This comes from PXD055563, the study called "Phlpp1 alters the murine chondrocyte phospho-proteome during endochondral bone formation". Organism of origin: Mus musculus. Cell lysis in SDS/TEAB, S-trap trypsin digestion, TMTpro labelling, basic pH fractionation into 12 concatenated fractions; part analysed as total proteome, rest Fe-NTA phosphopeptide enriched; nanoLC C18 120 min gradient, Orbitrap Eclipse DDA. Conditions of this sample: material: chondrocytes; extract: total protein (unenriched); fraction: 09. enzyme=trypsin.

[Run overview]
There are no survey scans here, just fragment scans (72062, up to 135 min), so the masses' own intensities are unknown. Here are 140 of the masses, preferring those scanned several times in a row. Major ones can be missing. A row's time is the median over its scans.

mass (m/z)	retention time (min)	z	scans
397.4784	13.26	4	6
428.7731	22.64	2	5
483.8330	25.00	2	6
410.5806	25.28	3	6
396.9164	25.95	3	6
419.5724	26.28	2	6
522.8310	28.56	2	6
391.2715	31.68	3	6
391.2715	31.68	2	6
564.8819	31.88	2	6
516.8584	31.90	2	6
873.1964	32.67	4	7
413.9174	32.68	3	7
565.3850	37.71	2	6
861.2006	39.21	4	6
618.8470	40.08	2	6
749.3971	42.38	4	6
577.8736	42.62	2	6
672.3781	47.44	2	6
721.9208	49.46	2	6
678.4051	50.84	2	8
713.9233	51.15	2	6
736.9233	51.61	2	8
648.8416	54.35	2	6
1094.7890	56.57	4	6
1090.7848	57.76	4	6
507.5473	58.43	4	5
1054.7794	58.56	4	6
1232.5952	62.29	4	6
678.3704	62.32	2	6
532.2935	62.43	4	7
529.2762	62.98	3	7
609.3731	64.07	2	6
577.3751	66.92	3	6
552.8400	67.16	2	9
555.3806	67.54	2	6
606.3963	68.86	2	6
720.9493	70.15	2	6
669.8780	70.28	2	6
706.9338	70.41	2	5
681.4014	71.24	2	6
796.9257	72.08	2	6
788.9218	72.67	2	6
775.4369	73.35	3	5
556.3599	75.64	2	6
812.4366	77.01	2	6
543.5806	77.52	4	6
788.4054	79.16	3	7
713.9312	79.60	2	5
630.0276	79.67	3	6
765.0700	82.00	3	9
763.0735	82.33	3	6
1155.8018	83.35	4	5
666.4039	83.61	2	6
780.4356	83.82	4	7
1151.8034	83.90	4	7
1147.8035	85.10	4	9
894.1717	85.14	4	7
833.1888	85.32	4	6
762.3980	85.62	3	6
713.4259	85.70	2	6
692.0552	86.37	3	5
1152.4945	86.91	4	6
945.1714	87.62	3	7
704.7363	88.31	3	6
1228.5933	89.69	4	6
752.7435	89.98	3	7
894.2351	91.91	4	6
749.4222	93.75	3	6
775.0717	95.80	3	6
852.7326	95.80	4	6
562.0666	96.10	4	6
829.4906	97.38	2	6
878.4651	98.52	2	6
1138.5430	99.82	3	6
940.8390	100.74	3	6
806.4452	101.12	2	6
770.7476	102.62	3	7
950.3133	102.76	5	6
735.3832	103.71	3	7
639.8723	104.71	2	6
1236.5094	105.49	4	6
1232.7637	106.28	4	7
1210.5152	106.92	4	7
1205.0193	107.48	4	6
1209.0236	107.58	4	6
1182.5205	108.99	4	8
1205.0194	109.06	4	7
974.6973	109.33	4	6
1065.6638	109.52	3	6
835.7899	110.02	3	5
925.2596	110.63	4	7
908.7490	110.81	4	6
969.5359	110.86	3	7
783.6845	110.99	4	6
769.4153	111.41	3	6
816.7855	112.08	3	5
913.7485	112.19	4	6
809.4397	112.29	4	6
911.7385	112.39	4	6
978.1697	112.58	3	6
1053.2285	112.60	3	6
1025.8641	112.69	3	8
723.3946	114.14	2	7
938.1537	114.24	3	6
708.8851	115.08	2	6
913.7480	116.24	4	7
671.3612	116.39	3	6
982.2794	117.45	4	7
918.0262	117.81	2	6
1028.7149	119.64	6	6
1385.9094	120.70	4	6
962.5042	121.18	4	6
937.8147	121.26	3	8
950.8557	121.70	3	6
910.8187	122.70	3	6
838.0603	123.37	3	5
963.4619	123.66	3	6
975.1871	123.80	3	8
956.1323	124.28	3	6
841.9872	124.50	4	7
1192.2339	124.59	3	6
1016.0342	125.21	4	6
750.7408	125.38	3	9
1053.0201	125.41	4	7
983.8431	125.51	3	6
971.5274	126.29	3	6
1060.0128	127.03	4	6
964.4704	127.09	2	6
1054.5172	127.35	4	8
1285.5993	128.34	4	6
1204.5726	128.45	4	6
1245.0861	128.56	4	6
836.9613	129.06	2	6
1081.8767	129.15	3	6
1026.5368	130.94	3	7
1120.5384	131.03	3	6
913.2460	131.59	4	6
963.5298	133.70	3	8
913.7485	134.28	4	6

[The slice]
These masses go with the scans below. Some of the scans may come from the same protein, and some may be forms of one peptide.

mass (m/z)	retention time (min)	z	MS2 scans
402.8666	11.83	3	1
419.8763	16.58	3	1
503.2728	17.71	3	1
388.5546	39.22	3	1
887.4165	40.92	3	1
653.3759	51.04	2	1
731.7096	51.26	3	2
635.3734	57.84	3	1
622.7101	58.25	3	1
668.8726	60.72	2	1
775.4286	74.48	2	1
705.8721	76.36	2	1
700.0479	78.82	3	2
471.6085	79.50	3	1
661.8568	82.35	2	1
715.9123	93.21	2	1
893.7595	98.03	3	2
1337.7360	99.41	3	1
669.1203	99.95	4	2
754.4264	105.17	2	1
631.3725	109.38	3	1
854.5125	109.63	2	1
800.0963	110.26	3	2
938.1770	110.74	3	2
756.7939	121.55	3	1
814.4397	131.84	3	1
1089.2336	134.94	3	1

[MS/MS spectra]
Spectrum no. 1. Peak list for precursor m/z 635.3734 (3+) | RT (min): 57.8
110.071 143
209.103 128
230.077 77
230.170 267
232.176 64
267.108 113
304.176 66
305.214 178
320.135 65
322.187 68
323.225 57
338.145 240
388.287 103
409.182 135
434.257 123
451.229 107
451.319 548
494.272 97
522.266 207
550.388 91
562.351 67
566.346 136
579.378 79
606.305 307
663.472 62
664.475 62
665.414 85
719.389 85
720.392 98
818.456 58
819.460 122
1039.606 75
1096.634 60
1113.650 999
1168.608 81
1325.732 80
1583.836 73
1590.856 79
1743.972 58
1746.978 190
First choice: (+304.21)-SK(+304.21)EAWDAGK(+304.21)
Reliability: highly likely, 90%
Protein: Acetyl-CoA acetyltransferase, mitochondrial (Acat1, Q8QZT1)
Marked peaks: intact tag = 305.214; y1 = 451.319; y3-17 = 562.351; y3 = 579.378; b6 = 1325.732

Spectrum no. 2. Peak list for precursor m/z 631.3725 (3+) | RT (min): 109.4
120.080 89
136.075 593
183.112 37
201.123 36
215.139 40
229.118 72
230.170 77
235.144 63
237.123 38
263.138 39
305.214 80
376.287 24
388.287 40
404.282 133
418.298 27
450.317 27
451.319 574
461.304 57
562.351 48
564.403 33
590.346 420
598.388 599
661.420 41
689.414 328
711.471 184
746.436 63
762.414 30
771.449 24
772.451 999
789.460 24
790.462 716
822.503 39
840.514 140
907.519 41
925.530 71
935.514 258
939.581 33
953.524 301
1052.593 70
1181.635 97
First choice: (+304.21)-VGEVTYVELFK(+304.21)
Reliability: almost certain, 99%
Protein: Myelin expression factor 2 (Myef2, Q8C854)
Marked peaks: imm F = 120.080; imm Y = 136.075; int(VT-18) = 183.112; int(VT) = 201.123; int(EV) = 229.118; int(YV-28) = 235.144; int(YV) = 263.138; intact tag = 305.214; a1 = 376.287; b1 = 404.282; y1 = 451.319; b2 = 461.304; a3 = 562.351; b3 = 590.346; y2 = 598.388; a4 = 661.420; b4 = 689.414; y3 = 711.471; b5-18 = 772.451; b5 = 790.462; y4-18 = 822.503; y4 = 840.514; a6 = 925.530; b6-18 = 935.514; y5 = 939.581; b6 = 953.524; b7 = 1052.593; b8 = 1181.635

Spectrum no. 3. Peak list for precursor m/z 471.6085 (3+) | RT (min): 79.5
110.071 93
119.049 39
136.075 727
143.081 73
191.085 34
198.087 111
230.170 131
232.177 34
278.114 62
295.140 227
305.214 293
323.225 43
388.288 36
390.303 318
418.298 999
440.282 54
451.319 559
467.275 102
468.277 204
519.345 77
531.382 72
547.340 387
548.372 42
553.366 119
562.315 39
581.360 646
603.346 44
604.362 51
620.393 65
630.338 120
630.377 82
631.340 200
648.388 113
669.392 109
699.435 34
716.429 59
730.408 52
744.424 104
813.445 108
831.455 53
First choice: (+304.21)-IYSYHLRR with an M+1 precursor
Reliability: highly likely, 85%
Other candidates: other, less likely, 15%
Protein: E3 ubiquitin-protein ligase TRIM32 (Trim32, Q8CH72)
Marked peaks: imm H = 110.071; imm Y = 136.075; intact tag = 305.214; a1 = 390.303; b1 = 418.298; a2 = 553.366; b2 = 581.360; y5 = 744.424; b4-18 = 813.445; b4 = 831.455

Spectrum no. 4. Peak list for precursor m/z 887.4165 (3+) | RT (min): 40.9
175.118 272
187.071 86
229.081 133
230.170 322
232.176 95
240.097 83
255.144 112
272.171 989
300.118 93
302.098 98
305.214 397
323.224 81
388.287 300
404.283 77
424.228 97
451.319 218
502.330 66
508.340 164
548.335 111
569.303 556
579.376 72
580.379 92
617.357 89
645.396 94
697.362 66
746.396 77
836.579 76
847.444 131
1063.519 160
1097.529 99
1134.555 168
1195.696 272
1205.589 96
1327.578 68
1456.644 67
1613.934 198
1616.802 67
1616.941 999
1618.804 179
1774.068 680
First choice: (+42.01)-ADADK(+304.21)SEAAAGDDGSQQQPAEPR
Reliability: almost certain, 99%
Protein: Myelin expression factor 2 (Myef2, Q8C854)
Marked peaks: y1 = 175.118; b2 = 229.081; y2-17 = 255.144; y2 = 272.171; b3 = 300.118; int(DAD) = 302.098; intact tag = 305.214; b5(2+) = 424.228; y5 = 569.303; y6 = 697.362; b5 = 847.444; b7 = 1063.519; y10 = 1097.529; b8 = 1134.555; b9 = 1205.589; y12 = 1327.578

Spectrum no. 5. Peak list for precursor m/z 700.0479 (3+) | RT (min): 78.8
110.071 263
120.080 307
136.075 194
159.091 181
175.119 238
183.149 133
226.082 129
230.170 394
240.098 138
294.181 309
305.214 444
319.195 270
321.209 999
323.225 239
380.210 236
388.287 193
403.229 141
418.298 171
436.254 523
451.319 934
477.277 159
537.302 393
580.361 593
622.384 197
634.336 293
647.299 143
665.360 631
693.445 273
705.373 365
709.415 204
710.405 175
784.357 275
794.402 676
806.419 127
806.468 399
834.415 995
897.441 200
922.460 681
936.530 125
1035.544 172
First choice: (+304.21)-AEEAEPITFPSGGGK(+304.21)
Reliability: almost certain, 99%
Protein: Striatin-3 (Strn3, Q9ERG2)
Marked peaks: imm F = 120.080; intact tag = 305.214; y1 = 451.319; y4 = 622.384; b3 = 634.336; b4 = 705.373; y5 = 709.415; a5 = 806.419; y6 = 806.468; b5 = 834.415

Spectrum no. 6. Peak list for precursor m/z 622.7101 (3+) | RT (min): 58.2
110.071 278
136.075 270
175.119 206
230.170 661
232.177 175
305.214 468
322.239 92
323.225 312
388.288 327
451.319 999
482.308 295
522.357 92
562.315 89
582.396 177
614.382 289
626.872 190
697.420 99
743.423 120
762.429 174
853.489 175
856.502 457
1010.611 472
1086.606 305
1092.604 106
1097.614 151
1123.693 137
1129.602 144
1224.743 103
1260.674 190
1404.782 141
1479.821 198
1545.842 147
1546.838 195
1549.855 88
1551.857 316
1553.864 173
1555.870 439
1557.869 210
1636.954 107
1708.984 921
First choice: (+304.21)-K(+304.21)ASDLEYK(+304.21)
Reliability: almost certain, 99%
Protein: U3 small nucleolar RNA-associated protein 6 homolog (Utp6, Q8VCY6)
Marked peaks: imm Y = 136.075; intact tag = 305.214; y1 = 451.319; y2 = 614.382; b6(2+) = 626.872; y3 = 743.423; y4 = 856.502; b4 = 1010.611; b5 = 1123.693; y7 = 1129.602

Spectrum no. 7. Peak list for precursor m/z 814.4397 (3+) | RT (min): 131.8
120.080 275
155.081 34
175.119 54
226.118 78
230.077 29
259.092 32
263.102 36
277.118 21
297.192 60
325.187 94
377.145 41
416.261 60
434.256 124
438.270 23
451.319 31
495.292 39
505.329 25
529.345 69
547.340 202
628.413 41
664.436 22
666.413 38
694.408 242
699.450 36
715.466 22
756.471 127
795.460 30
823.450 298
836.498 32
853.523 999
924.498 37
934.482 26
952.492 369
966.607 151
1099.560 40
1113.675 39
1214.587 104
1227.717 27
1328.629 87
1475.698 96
First choice: (+304.21)-ELFEEFDNFLPGAVIGIAR
Reliability: almost certain, 99%
Protein: Xyloside xylosyltransferase 1 (Xxylt1, Q3U4G3)
Marked peaks: imm F = 120.080; int(PG) = 155.081; y1 = 175.119; int(PGA) = 226.118; int(DN) = 230.077; int(EE) = 259.092; int(FD) = 263.102; int(FE) = 277.118; int(PGAV) = 325.187; int(FDN) = 377.145; y4 = 416.261; b1 = 434.256; int(PGAVI) = 438.270; int(PGAVIG) = 495.292; y5 = 529.345; b2 = 547.340; y6 = 628.413; a3 = 666.413; b3 = 694.408; y7 = 699.450; y8 = 756.471; a4 = 795.460; b4 = 823.450; y9-17 = 836.498; y9 = 853.523; a5 = 924.498; b5-18 = 934.482; b5 = 952.492; y10 = 966.607; b6 = 1099.560; y11 = 1113.675; b7 = 1214.587; y12 = 1227.717; b8 = 1328.629; b9 = 1475.698

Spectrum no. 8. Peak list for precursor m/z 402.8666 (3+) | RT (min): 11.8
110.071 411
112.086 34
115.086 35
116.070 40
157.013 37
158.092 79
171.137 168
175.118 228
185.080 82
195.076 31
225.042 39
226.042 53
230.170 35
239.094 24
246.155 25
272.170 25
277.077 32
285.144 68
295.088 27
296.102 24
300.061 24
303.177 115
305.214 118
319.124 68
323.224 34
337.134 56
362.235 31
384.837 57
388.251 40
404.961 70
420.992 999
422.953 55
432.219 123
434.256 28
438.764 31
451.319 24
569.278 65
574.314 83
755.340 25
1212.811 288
First choice: (+304.21)-M(+15.99)ADHEGAR
Reliability: almost certain, 99%
Protein: Striatin-3 (Strn3, Q9ERG2)
Marked peaks: imm H = 110.071; imm R-17 = 112.086; y1-17 = 158.092; y1 = 175.118; y2 = 246.155; y5(2+) = 285.144; y3 = 303.177; intact tag = 305.214; y4 = 432.219; y5 = 569.278; b3-64 = 574.314; y7 = 755.340

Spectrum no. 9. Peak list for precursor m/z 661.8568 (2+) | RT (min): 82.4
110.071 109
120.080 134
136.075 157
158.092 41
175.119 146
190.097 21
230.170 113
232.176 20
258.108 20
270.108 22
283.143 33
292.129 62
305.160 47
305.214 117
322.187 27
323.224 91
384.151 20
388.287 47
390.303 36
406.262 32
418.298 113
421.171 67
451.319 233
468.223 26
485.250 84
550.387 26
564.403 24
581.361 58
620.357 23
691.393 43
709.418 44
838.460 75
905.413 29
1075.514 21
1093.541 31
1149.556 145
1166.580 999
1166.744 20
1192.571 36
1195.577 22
First choice: (+304.21)-LYQEYFR
Reliability: almost certain, 99%
Protein: U3 small nucleolar RNA-associated protein 6 homolog (Utp6, Q8VCY6)
Marked peaks: imm F = 120.080; imm Y = 136.075; y1-17 = 158.092; y1 = 175.119; y2-17 = 305.160; intact tag = 305.214; y2 = 322.187; a1 = 390.303; b1 = 418.298; int(YQE) = 421.171; y3-17 = 468.223; y3 = 485.250; b2 = 581.361; b3 = 709.418; b4 = 838.460; y6 = 905.413

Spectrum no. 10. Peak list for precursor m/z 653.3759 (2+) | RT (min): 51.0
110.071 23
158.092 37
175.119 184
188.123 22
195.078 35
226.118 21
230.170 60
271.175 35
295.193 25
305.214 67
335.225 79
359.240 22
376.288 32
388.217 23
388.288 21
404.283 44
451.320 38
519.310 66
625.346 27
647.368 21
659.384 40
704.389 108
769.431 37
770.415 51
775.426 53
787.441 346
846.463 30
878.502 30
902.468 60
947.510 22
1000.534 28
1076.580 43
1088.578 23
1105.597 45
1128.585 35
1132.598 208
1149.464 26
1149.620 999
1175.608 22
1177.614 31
First choice: (+304.21)-VDQGAATALR
Reliability: almost certain, 99%
Protein: Golgin subfamily A member 5 (Golga5, Q9QYE6)
Marked peaks: y1-17 = 158.092; y1 = 175.119; y2-17 = 271.175; intact tag = 305.214; y3 = 359.240; a1 = 376.288; b1 = 404.283; b2 = 519.310; b3 = 647.368; y7 = 659.384; b4 = 704.389; y8-18 = 769.431; y8-17 = 770.415; b5 = 775.426; y8 = 787.441; b6 = 846.463; y9 = 902.468; b7 = 947.510; b8-18 = 1000.534

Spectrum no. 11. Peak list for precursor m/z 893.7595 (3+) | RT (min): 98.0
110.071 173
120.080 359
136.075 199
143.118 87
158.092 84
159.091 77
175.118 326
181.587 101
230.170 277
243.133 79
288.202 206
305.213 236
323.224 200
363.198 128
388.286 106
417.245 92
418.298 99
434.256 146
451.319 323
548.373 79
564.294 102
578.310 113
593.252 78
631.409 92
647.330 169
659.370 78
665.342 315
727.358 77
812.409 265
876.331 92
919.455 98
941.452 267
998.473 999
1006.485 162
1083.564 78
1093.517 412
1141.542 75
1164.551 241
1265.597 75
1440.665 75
First choice: (+304.21)-EGSSFEGLESSTASSMELEELR
Reliability: almost certain, 99%
Protein: Golgin subfamily A member 5 (Golga5, Q9QYE6)
Marked peaks: imm F = 120.080; y1-17 = 158.092; y1 = 175.118; int(LE) = 243.133; y2 = 288.202; intact tag = 305.213; y3 = 417.245; b1 = 434.256; b3 = 578.310; b4-18 = 647.330; y5 = 659.370; b4 = 665.342; b5 = 812.409; y7 = 919.455; b6 = 941.452; b7 = 998.473; y8 = 1006.485; y9 = 1093.517; y10 = 1164.551; y11 = 1265.597

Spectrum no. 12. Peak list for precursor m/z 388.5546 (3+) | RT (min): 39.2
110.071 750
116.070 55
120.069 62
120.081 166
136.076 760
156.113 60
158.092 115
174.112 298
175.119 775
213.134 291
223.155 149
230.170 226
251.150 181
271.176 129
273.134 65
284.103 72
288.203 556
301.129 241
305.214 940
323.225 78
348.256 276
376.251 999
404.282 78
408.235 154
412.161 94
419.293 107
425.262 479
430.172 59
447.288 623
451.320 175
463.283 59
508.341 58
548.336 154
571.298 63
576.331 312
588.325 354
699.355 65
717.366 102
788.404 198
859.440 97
First choice: (+304.21)-AAEYHLR
Reliability: almost certain, 99%
Protein: G-protein-signaling modulator 1 (Gpsm1, Q6IR34)
Marked peaks: imm H = 110.071; imm Y = 136.076; y1-17 = 158.092; y1 = 175.119; y3(2+) = 213.134; int(HL-28) = 223.155; int(HL) = 251.150; y2-17 = 271.176; int(YH-28) = 273.134; y2 = 288.203; int(YH) = 301.129; intact tag = 305.214; a1 = 348.256; b1 = 376.251; y3-17 = 408.235; int(EYH-18) = 412.161; a2 = 419.293; y3 = 425.262; int(EYH) = 430.172; b2 = 447.288; a3 = 548.336; y4-17 = 571.298; b3 = 576.331; y4 = 588.325; y5-18 = 699.355; y5 = 717.366; y6 = 788.404

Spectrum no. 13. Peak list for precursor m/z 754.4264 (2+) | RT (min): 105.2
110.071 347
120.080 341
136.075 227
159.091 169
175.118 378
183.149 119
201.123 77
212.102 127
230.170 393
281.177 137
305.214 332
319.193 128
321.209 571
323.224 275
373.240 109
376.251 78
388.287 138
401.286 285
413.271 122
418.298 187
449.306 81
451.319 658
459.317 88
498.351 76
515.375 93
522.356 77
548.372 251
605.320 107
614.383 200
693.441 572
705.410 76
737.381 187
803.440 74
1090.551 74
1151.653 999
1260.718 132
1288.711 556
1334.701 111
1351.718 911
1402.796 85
First choice: (+304.21)-LSAETWDLLR
Reliability: highly likely, 90%
Protein: G-protein-signaling modulator 1 (Gpsm1, Q6IR34)
Marked peaks: imm W = 159.091; y1 = 175.118; intact tag = 305.214; y3 = 401.286; b1 = 418.298; a3 = 548.372; b4 = 705.410; y6 = 803.440; y9 = 1090.551

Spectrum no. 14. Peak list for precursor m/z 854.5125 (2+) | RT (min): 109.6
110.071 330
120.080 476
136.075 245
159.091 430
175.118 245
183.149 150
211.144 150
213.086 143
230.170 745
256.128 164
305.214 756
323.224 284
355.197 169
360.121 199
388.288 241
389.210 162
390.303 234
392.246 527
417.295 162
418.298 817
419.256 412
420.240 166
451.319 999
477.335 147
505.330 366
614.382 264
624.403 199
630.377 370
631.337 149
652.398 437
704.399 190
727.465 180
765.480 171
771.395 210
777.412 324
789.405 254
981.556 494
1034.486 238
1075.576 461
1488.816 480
First choice: (+304.21)-SLFLTDLYK(+304.21)
Reliability: almost certain, 99%
Protein: Septin-5 (Septin5, Q9Z2Q6)
Marked peaks: imm F = 120.080; imm Y = 136.075; intact tag = 305.214; b1 = 392.246; y1 = 451.319; a2 = 477.335; b2 = 505.330; y2 = 614.382; a3 = 624.403; b3 = 652.398; y3 = 727.465; b4 = 765.480; b6 = 981.556

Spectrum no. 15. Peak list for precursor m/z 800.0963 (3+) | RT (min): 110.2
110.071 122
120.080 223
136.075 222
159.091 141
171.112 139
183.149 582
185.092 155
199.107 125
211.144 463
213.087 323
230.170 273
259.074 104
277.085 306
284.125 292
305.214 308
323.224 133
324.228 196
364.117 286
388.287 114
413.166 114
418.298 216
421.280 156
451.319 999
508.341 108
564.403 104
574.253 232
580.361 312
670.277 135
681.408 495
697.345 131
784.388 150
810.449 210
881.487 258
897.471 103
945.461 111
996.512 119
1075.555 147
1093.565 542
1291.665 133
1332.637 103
First choice: M(+15.99)ESPIPILPLPTPDAETEK(+304.21)
Reliability: almost certain, 99%
Protein: Septin-5 (Septin5, Q9Z2Q6)
Marked peaks: int(PT-28) = 171.112; int(PI-28) = 183.149; int(SP) = 185.092; int(PT) = 199.107; int(PI) = 211.144; b2-64 = 213.087; b2-18 = 259.074; b2 = 277.085; int(PDA) = 284.125; intact tag = 305.214; int(IPI) = 324.228; b3 = 364.117; int(PDAE) = 413.166; int(PIPI) = 421.280; y1 = 451.319; b5 = 574.253; y2 = 580.361; y3 = 681.408; b7 = 784.388; y4 = 810.449; y5 = 881.487; b8 = 897.471; y6 = 996.512; y7-18 = 1075.555; y7 = 1093.565; y9 = 1291.665

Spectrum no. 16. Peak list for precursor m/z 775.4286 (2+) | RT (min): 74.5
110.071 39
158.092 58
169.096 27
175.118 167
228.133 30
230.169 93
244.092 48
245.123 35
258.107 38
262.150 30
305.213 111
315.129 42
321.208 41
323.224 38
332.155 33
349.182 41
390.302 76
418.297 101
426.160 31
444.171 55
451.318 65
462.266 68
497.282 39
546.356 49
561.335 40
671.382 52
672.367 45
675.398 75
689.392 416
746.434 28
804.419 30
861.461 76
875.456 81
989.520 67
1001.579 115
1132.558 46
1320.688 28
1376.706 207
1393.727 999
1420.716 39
First choice: (+304.21)-LQEADQVLSSR
Reliability: almost certain, 99%
Protein: Golgin subfamily A member 5 (Golga5, Q9QYE6)
Marked peaks: y1-17 = 158.092; y1 = 175.118; int(QV) = 228.133; int(DQ) = 244.092; y2-17 = 245.123; int(QE) = 258.107; y2 = 262.150; intact tag = 305.213; int(ADQ) = 315.129; y3-17 = 332.155; y3 = 349.182; a1 = 390.302; b1 = 418.297; int(QEAD) = 444.171; y4 = 462.266; b2 = 546.356; y5 = 561.335; y6-18 = 671.382; y6-17 = 672.367; b3 = 675.398; y6 = 689.392; b4 = 746.434; y7 = 804.419; b5 = 861.461; y8 = 875.456; b6 = 989.520; y10 = 1132.558

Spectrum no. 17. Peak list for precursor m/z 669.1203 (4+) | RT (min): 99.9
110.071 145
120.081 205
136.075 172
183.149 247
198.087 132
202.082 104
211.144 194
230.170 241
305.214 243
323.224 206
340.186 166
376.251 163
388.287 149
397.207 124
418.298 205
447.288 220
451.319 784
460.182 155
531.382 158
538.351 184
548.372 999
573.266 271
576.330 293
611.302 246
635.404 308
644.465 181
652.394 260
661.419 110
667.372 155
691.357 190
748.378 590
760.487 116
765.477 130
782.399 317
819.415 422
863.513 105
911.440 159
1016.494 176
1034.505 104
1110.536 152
First choice: (+304.21)-AAEN(+0.98)GAQSAPLPLEGVDISPK(+304.21)
Reliability: almost certain, 99%
Protein: Peptidyl-prolyl cis-trans isomerase FKBP4 (Fkbp4, P30416)
Marked peaks: int(PL-28) = 183.149; int(PL) = 211.144; intact tag = 305.214; int(PLE) = 340.186; b1 = 376.251; int(PLEG) = 397.207; b2 = 447.288; y1 = 451.319; y2 = 548.372; b3 = 576.330; int(PLEGVD) = 611.302; y3 = 635.404; b4 = 691.357; b5 = 748.378; b6 = 819.415; y5 = 863.513; b8-18 = 1016.494; b8 = 1034.505

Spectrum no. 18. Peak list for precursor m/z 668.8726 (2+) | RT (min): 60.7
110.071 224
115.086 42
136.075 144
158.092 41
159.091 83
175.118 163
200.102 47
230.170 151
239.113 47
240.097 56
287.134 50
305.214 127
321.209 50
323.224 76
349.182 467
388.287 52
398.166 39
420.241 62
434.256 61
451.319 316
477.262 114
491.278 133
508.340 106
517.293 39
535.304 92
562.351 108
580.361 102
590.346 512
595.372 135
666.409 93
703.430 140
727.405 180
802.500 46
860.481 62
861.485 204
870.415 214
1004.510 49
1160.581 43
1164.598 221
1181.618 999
First choice: (+304.21)-GDLIVADSSR
Reliability: almost certain, 99%
Protein: E3 ubiquitin-protein ligase TRIM32 (Trim32, Q8CH72)
Marked peaks: y1-17 = 158.092; y1 = 175.118; intact tag = 305.214; y3 = 349.182; b2 = 477.262; a3 = 562.351; b3 = 590.346; b4 = 703.430; b5 = 802.500; y8 = 860.481

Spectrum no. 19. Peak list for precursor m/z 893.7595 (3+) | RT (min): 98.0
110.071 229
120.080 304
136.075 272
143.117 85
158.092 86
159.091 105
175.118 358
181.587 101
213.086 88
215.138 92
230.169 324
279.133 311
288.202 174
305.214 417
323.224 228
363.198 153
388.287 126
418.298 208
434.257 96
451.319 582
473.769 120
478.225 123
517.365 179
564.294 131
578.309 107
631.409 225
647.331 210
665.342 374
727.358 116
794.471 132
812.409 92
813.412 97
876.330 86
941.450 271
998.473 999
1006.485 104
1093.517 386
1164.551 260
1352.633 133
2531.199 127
The same precursor as scan 11 and at about the same time. Recurring here: scan 11's b5, b6, b7, y1, y2, y8, y9 and y10.
First choice: (+304.21)-EGSSFEGLESSTASSMELEELR
Reliability: almost certain, 99%
Protein: Golgin subfamily A member 5 (Golga5, Q9QYE6)
Marked peaks: imm F = 120.080; y1-17 = 158.092; y1 = 175.118; y2 = 288.202; intact tag = 305.214; b1 = 434.257; b3 = 578.309; b4-18 = 647.331; b4 = 665.342; b5 = 812.409; b6 = 941.450; b7 = 998.473; y8 = 1006.485; y9 = 1093.517; y10 = 1164.551; y12 = 1352.633

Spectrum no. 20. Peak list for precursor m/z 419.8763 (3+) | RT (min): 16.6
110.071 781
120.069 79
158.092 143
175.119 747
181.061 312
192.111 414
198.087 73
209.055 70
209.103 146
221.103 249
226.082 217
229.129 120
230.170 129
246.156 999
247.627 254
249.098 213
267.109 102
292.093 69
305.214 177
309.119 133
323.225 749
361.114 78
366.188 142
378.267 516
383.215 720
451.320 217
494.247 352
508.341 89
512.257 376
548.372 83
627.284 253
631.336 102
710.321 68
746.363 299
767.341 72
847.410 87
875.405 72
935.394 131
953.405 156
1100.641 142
First choice: (+42.01)-M(+15.99)GNIM(+15.99)EGK(+304.21)
Reliability: less likely, 30%
Other candidates: other, more likely than not, 70%
Protein: Guanylyl cyclase-activating protein 1 (Guca1a, P43081), if the peptide is right
Marked peaks: intact tag = 305.214; b3 = 361.114; y1 = 451.320; y2 = 508.341

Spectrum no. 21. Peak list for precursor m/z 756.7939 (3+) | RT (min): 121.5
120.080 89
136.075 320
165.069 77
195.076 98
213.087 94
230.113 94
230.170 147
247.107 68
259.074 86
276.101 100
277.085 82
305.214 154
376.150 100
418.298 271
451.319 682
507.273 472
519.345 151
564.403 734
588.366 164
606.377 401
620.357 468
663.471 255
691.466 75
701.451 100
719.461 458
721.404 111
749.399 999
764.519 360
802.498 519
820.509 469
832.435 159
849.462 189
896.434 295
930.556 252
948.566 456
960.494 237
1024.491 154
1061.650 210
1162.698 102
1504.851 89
First choice: (+304.21)-ITSLTQLTDNLTVLK(+304.21)
Reliability: almost certain, 99%
Protein: E3 ubiquitin-protein ligase TRIM32 (Trim32, Q8CH72)
Marked peaks: int(TQ) = 230.113; intact tag = 305.214; b1 = 418.298; y1 = 451.319; b2 = 519.345; y2 = 564.403; b3-18 = 588.366; b3 = 606.377; y3 = 663.471; a4 = 691.466; b4-18 = 701.451; b4 = 719.461; y4 = 764.519; b5-18 = 802.498; b5 = 820.509; b6-18 = 930.556; b6 = 948.566; b7 = 1061.650; b8 = 1162.698; b11 = 1504.851

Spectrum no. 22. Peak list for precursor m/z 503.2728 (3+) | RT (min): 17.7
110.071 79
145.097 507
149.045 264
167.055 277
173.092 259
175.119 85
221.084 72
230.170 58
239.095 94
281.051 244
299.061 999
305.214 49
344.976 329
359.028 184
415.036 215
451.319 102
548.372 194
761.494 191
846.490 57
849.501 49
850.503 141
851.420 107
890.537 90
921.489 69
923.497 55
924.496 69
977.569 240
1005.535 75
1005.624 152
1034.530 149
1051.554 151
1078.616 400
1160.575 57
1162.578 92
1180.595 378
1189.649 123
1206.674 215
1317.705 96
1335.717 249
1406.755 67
First choice: TAEQTSEGRPK(+304.21)
Reliability: almost certain, 99%
Protein: Protein cordon-bleu (Cobl, Q5NBX1)
Marked peaks: a2 = 145.097; b2 = 173.092; intact tag = 305.214; y1 = 451.319; y2 = 548.372; y4 = 761.494; y5 = 890.537; y6 = 977.569; y7 = 1078.616; y8-17 = 1189.649; y8 = 1206.674; y9-18 = 1317.705; y9 = 1335.717; y10 = 1406.755

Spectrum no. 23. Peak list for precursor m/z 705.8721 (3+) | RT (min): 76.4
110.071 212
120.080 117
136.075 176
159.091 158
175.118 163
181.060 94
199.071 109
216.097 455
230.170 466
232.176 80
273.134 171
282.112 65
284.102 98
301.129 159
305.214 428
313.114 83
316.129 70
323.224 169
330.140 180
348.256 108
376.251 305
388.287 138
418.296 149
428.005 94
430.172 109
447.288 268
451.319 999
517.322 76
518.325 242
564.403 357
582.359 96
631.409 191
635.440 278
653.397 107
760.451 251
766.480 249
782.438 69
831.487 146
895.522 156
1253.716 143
First choice: unknown

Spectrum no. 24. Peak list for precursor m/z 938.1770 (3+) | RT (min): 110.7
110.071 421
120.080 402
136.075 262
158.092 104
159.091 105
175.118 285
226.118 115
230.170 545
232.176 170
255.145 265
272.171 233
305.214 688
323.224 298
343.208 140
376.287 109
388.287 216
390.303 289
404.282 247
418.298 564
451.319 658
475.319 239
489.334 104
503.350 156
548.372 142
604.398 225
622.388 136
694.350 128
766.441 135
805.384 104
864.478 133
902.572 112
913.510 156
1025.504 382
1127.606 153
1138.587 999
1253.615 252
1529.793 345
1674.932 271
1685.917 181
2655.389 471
First choice: (+304.21)-LGFGSFVDK(+304.21)DISPFSYTAPR
Reliability: almost certain, 99%
Protein: Integrin beta-5 (Itgb5, O70309)
Marked peaks: imm F = 120.080; imm Y = 136.075; y1-17 = 158.092; y1 = 175.118; y2-17 = 255.145; y2 = 272.171; intact tag = 305.214; y3 = 343.208; a1 = 390.303; b1 = 418.298; b2 = 475.319; b3 = 622.388; y6 = 694.350; b5 = 766.441; b6 = 913.510; y9 = 1025.504; b8 = 1127.606; y10 = 1138.587; y11 = 1253.615; b10 = 1674.932; y12 = 1685.917

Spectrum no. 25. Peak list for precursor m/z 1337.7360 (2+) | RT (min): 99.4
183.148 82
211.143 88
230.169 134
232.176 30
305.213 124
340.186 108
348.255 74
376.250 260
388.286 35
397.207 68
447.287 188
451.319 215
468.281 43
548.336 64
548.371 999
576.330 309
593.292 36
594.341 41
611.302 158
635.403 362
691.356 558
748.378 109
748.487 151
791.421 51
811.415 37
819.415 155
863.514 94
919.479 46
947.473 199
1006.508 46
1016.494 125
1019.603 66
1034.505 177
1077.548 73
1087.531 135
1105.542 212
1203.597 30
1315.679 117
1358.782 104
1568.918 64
First choice: (+304.21)-AAEN(+0.98)GAQSAPLPLEGVDISPK(+304.21) with an M+1 precursor
Reliability: highly likely, 90%
Protein: Peptidyl-prolyl cis-trans isomerase FKBP4 (Fkbp4, P30416)
Marked peaks: int(PL-28) = 183.148; int(PL) = 211.143; intact tag = 305.213; int(PLE) = 340.186; a1 = 348.255; b1 = 376.250; int(PLEG) = 397.207; b2 = 447.287; y1 = 451.319; a3 = 548.336; y2 = 548.371; b3 = 576.330; int(PLEGVD) = 611.302; y3 = 635.403; b4 = 691.356; b5 = 748.378; y4 = 748.487; a6 = 791.421; b6 = 819.415; y5 = 863.514; a7 = 919.479; b7 = 947.473; a8 = 1006.508; b8-18 = 1016.494; y7 = 1019.603; b8 = 1034.505; a9 = 1077.548; b9-18 = 1087.531; b9 = 1105.542; b11 = 1315.679; y10 = 1358.782; y12 = 1568.918

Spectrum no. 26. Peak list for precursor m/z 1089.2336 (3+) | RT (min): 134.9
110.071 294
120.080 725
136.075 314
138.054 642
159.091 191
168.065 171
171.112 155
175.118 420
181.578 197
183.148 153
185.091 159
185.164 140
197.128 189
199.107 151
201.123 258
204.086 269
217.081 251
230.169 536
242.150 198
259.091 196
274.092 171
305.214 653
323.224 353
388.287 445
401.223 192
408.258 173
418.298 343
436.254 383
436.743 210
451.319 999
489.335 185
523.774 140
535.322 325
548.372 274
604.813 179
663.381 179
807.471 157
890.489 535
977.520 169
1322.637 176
First choice: unassigned

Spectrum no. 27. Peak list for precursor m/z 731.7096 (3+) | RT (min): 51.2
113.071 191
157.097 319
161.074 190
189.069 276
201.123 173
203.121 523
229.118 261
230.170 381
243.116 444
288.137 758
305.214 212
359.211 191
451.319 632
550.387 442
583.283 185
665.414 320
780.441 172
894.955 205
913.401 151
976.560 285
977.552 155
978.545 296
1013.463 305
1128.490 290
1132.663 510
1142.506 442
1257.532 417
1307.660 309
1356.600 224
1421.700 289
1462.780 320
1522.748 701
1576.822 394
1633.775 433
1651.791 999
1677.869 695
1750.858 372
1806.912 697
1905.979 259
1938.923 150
First choice: VGMVETNSQDRPVDDVK(+304.21)
Reliability: almost certain, 99%
Protein: Peptidyl-prolyl cis-trans isomerase-like 1 (Ppil1, Q9D0W5)
Marked peaks: b2 = 157.097; int(GM-28) = 161.074; int(GM) = 189.069; int(VE-28) = 201.123; int(VE) = 229.118; b3 = 288.137; intact tag = 305.214; y1 = 451.319; y2 = 550.387; y3 = 665.414; y4 = 780.441; y13-18(2+) = 894.955; y6 = 976.560; y7 = 1132.663; y10 = 1462.780; y11 = 1576.822; y12 = 1677.869; y13 = 1806.912; y14 = 1905.979

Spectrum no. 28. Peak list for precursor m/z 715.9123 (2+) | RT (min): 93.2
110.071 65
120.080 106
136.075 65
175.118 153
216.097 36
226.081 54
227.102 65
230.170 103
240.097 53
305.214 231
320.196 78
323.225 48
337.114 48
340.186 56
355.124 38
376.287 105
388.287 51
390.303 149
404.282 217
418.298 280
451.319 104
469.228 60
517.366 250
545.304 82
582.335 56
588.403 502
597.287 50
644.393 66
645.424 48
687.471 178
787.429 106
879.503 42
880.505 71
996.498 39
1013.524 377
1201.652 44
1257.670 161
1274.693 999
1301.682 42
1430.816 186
First choice: (+304.21)-IPELEQLER
Reliability: almost certain, 99%
Protein: U3 small nucleolar RNA-associated protein 6 homolog (Utp6, Q8VCY6)
Marked peaks: y1 = 175.118; intact tag = 305.214; int(PEL) = 340.186; a1 = 390.303; b1 = 418.298; int(PELE) = 469.228; y4 = 545.304; int(PELEQ) = 597.287; b3 = 644.393; y6 = 787.429; y8-17 = 996.498; y8 = 1013.524; parent = 1430.816

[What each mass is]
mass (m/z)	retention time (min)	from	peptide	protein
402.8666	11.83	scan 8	(+304.21)-M(+15.99)ADHEGAR	Strn3
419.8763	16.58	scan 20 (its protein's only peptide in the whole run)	(+42.01)-M(+15.99)GNIM(+15.99)EGK(+304.21) (only a guess)	Guca1a, if the peptide is right (rests on one peptide)
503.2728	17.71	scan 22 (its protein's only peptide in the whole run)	TAEQTSEGRPK(+304.21)	Cobl (rests on one peptide)
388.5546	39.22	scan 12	(+304.21)-AAEYHLR	Gpsm1
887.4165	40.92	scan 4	(+42.01)-ADADK(+304.21)SEAAAGDDGSQQQPAEPR	Myef2
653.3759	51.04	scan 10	(+304.21)-VDQGAATALR	Golga5
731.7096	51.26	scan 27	VGMVETNSQDRPVDDVK(+304.21)	Ppil1
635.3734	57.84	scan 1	(+304.21)-SK(+304.21)EAWDAGK(+304.21)	Acat1
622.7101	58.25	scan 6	(+304.21)-K(+304.21)ASDLEYK(+304.21)	Utp6
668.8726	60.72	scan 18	(+304.21)-GDLIVADSSR	Trim32
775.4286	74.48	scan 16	(+304.21)-LQEADQVLSSR	Golga5
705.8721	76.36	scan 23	unknown	-
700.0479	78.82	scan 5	(+304.21)-AEEAEPITFPSGGGK(+304.21)	Strn3
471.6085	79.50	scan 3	(+304.21)-IYSYHLRR with an M+1 precursor	Trim32
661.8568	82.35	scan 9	(+304.21)-LYQEYFR	Utp6
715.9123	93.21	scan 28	(+304.21)-IPELEQLER	Utp6
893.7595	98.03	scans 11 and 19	(+304.21)-EGSSFEGLESSTASSMELEELR	Golga5
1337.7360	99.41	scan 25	(+304.21)-AAEN(+0.98)GAQSAPLPLEGVDISPK(+304.21) with an M+1 precursor	Fkbp4
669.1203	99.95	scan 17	(+304.21)-AAEN(+0.98)GAQSAPLPLEGVDISPK(+304.21)	Fkbp4
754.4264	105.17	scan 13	(+304.21)-LSAETWDLLR	Gpsm1
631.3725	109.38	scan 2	(+304.21)-VGEVTYVELFK(+304.21)	Myef2
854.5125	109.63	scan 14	(+304.21)-SLFLTDLYK(+304.21)	Septin5
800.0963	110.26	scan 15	M(+15.99)ESPIPILPLPTPDAETEK(+304.21)	Septin5
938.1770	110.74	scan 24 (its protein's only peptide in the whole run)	(+304.21)-LGFGSFVDK(+304.21)DISPFSYTAPR	Itgb5 (rests on one peptide)
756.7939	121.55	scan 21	(+304.21)-ITSLTQLTDNLTVLK(+304.21)	Trim32
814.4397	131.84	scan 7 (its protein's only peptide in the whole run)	(+304.21)-ELFEEFDNFLPGAVIGIAR	Xxylt1 (rests on one peptide)
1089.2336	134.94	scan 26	unknown	-

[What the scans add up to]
- Scans 2 and 4: 2 peptides of Myelin expression factor 2 (Myef2, Q8C854). These scans cover residues 2-24 and 115-125 of its 591 residues.
- Scans 3, 18 and 21: 3 peptides of E3 ubiquitin-protein ligase TRIM32 (Trim32, Q8CH72). These scans cover residues 71-85, 589-598 and 644-651 of its 655 residues.
- Scans 5 and 8: 2 peptides of Striatin-3 (Strn3, Q9ERG2). These scans cover residues 402-424 of its 796 residues.
- Scans 6, 9 and 28: 3 peptides of U3 small nucleolar RNA-associated protein 6 homolog (Utp6, Q8VCY6). These scans cover residues 13-21, 36-43 and 178-184 of its 597 residues.
- Scans 10, 11, 16 and 19: 3 peptides of Golgin subfamily A member 5 (Golga5, Q9QYE6). These scans cover residues 18-27, 306-316 and 449-470 of its 729 residues.
- Scans 12 and 13: 2 peptides of G-protein-signaling modulator 1 (Gpsm1, Q6IR34). These scans cover residues 305-311 and 409-418 of its 673 residues.
- Scans 14 and 15: 2 peptides of Septin-5 (Septin5, Q9Z2Q6). These scans cover residues 63-71 and 325-343 of its 369 residues.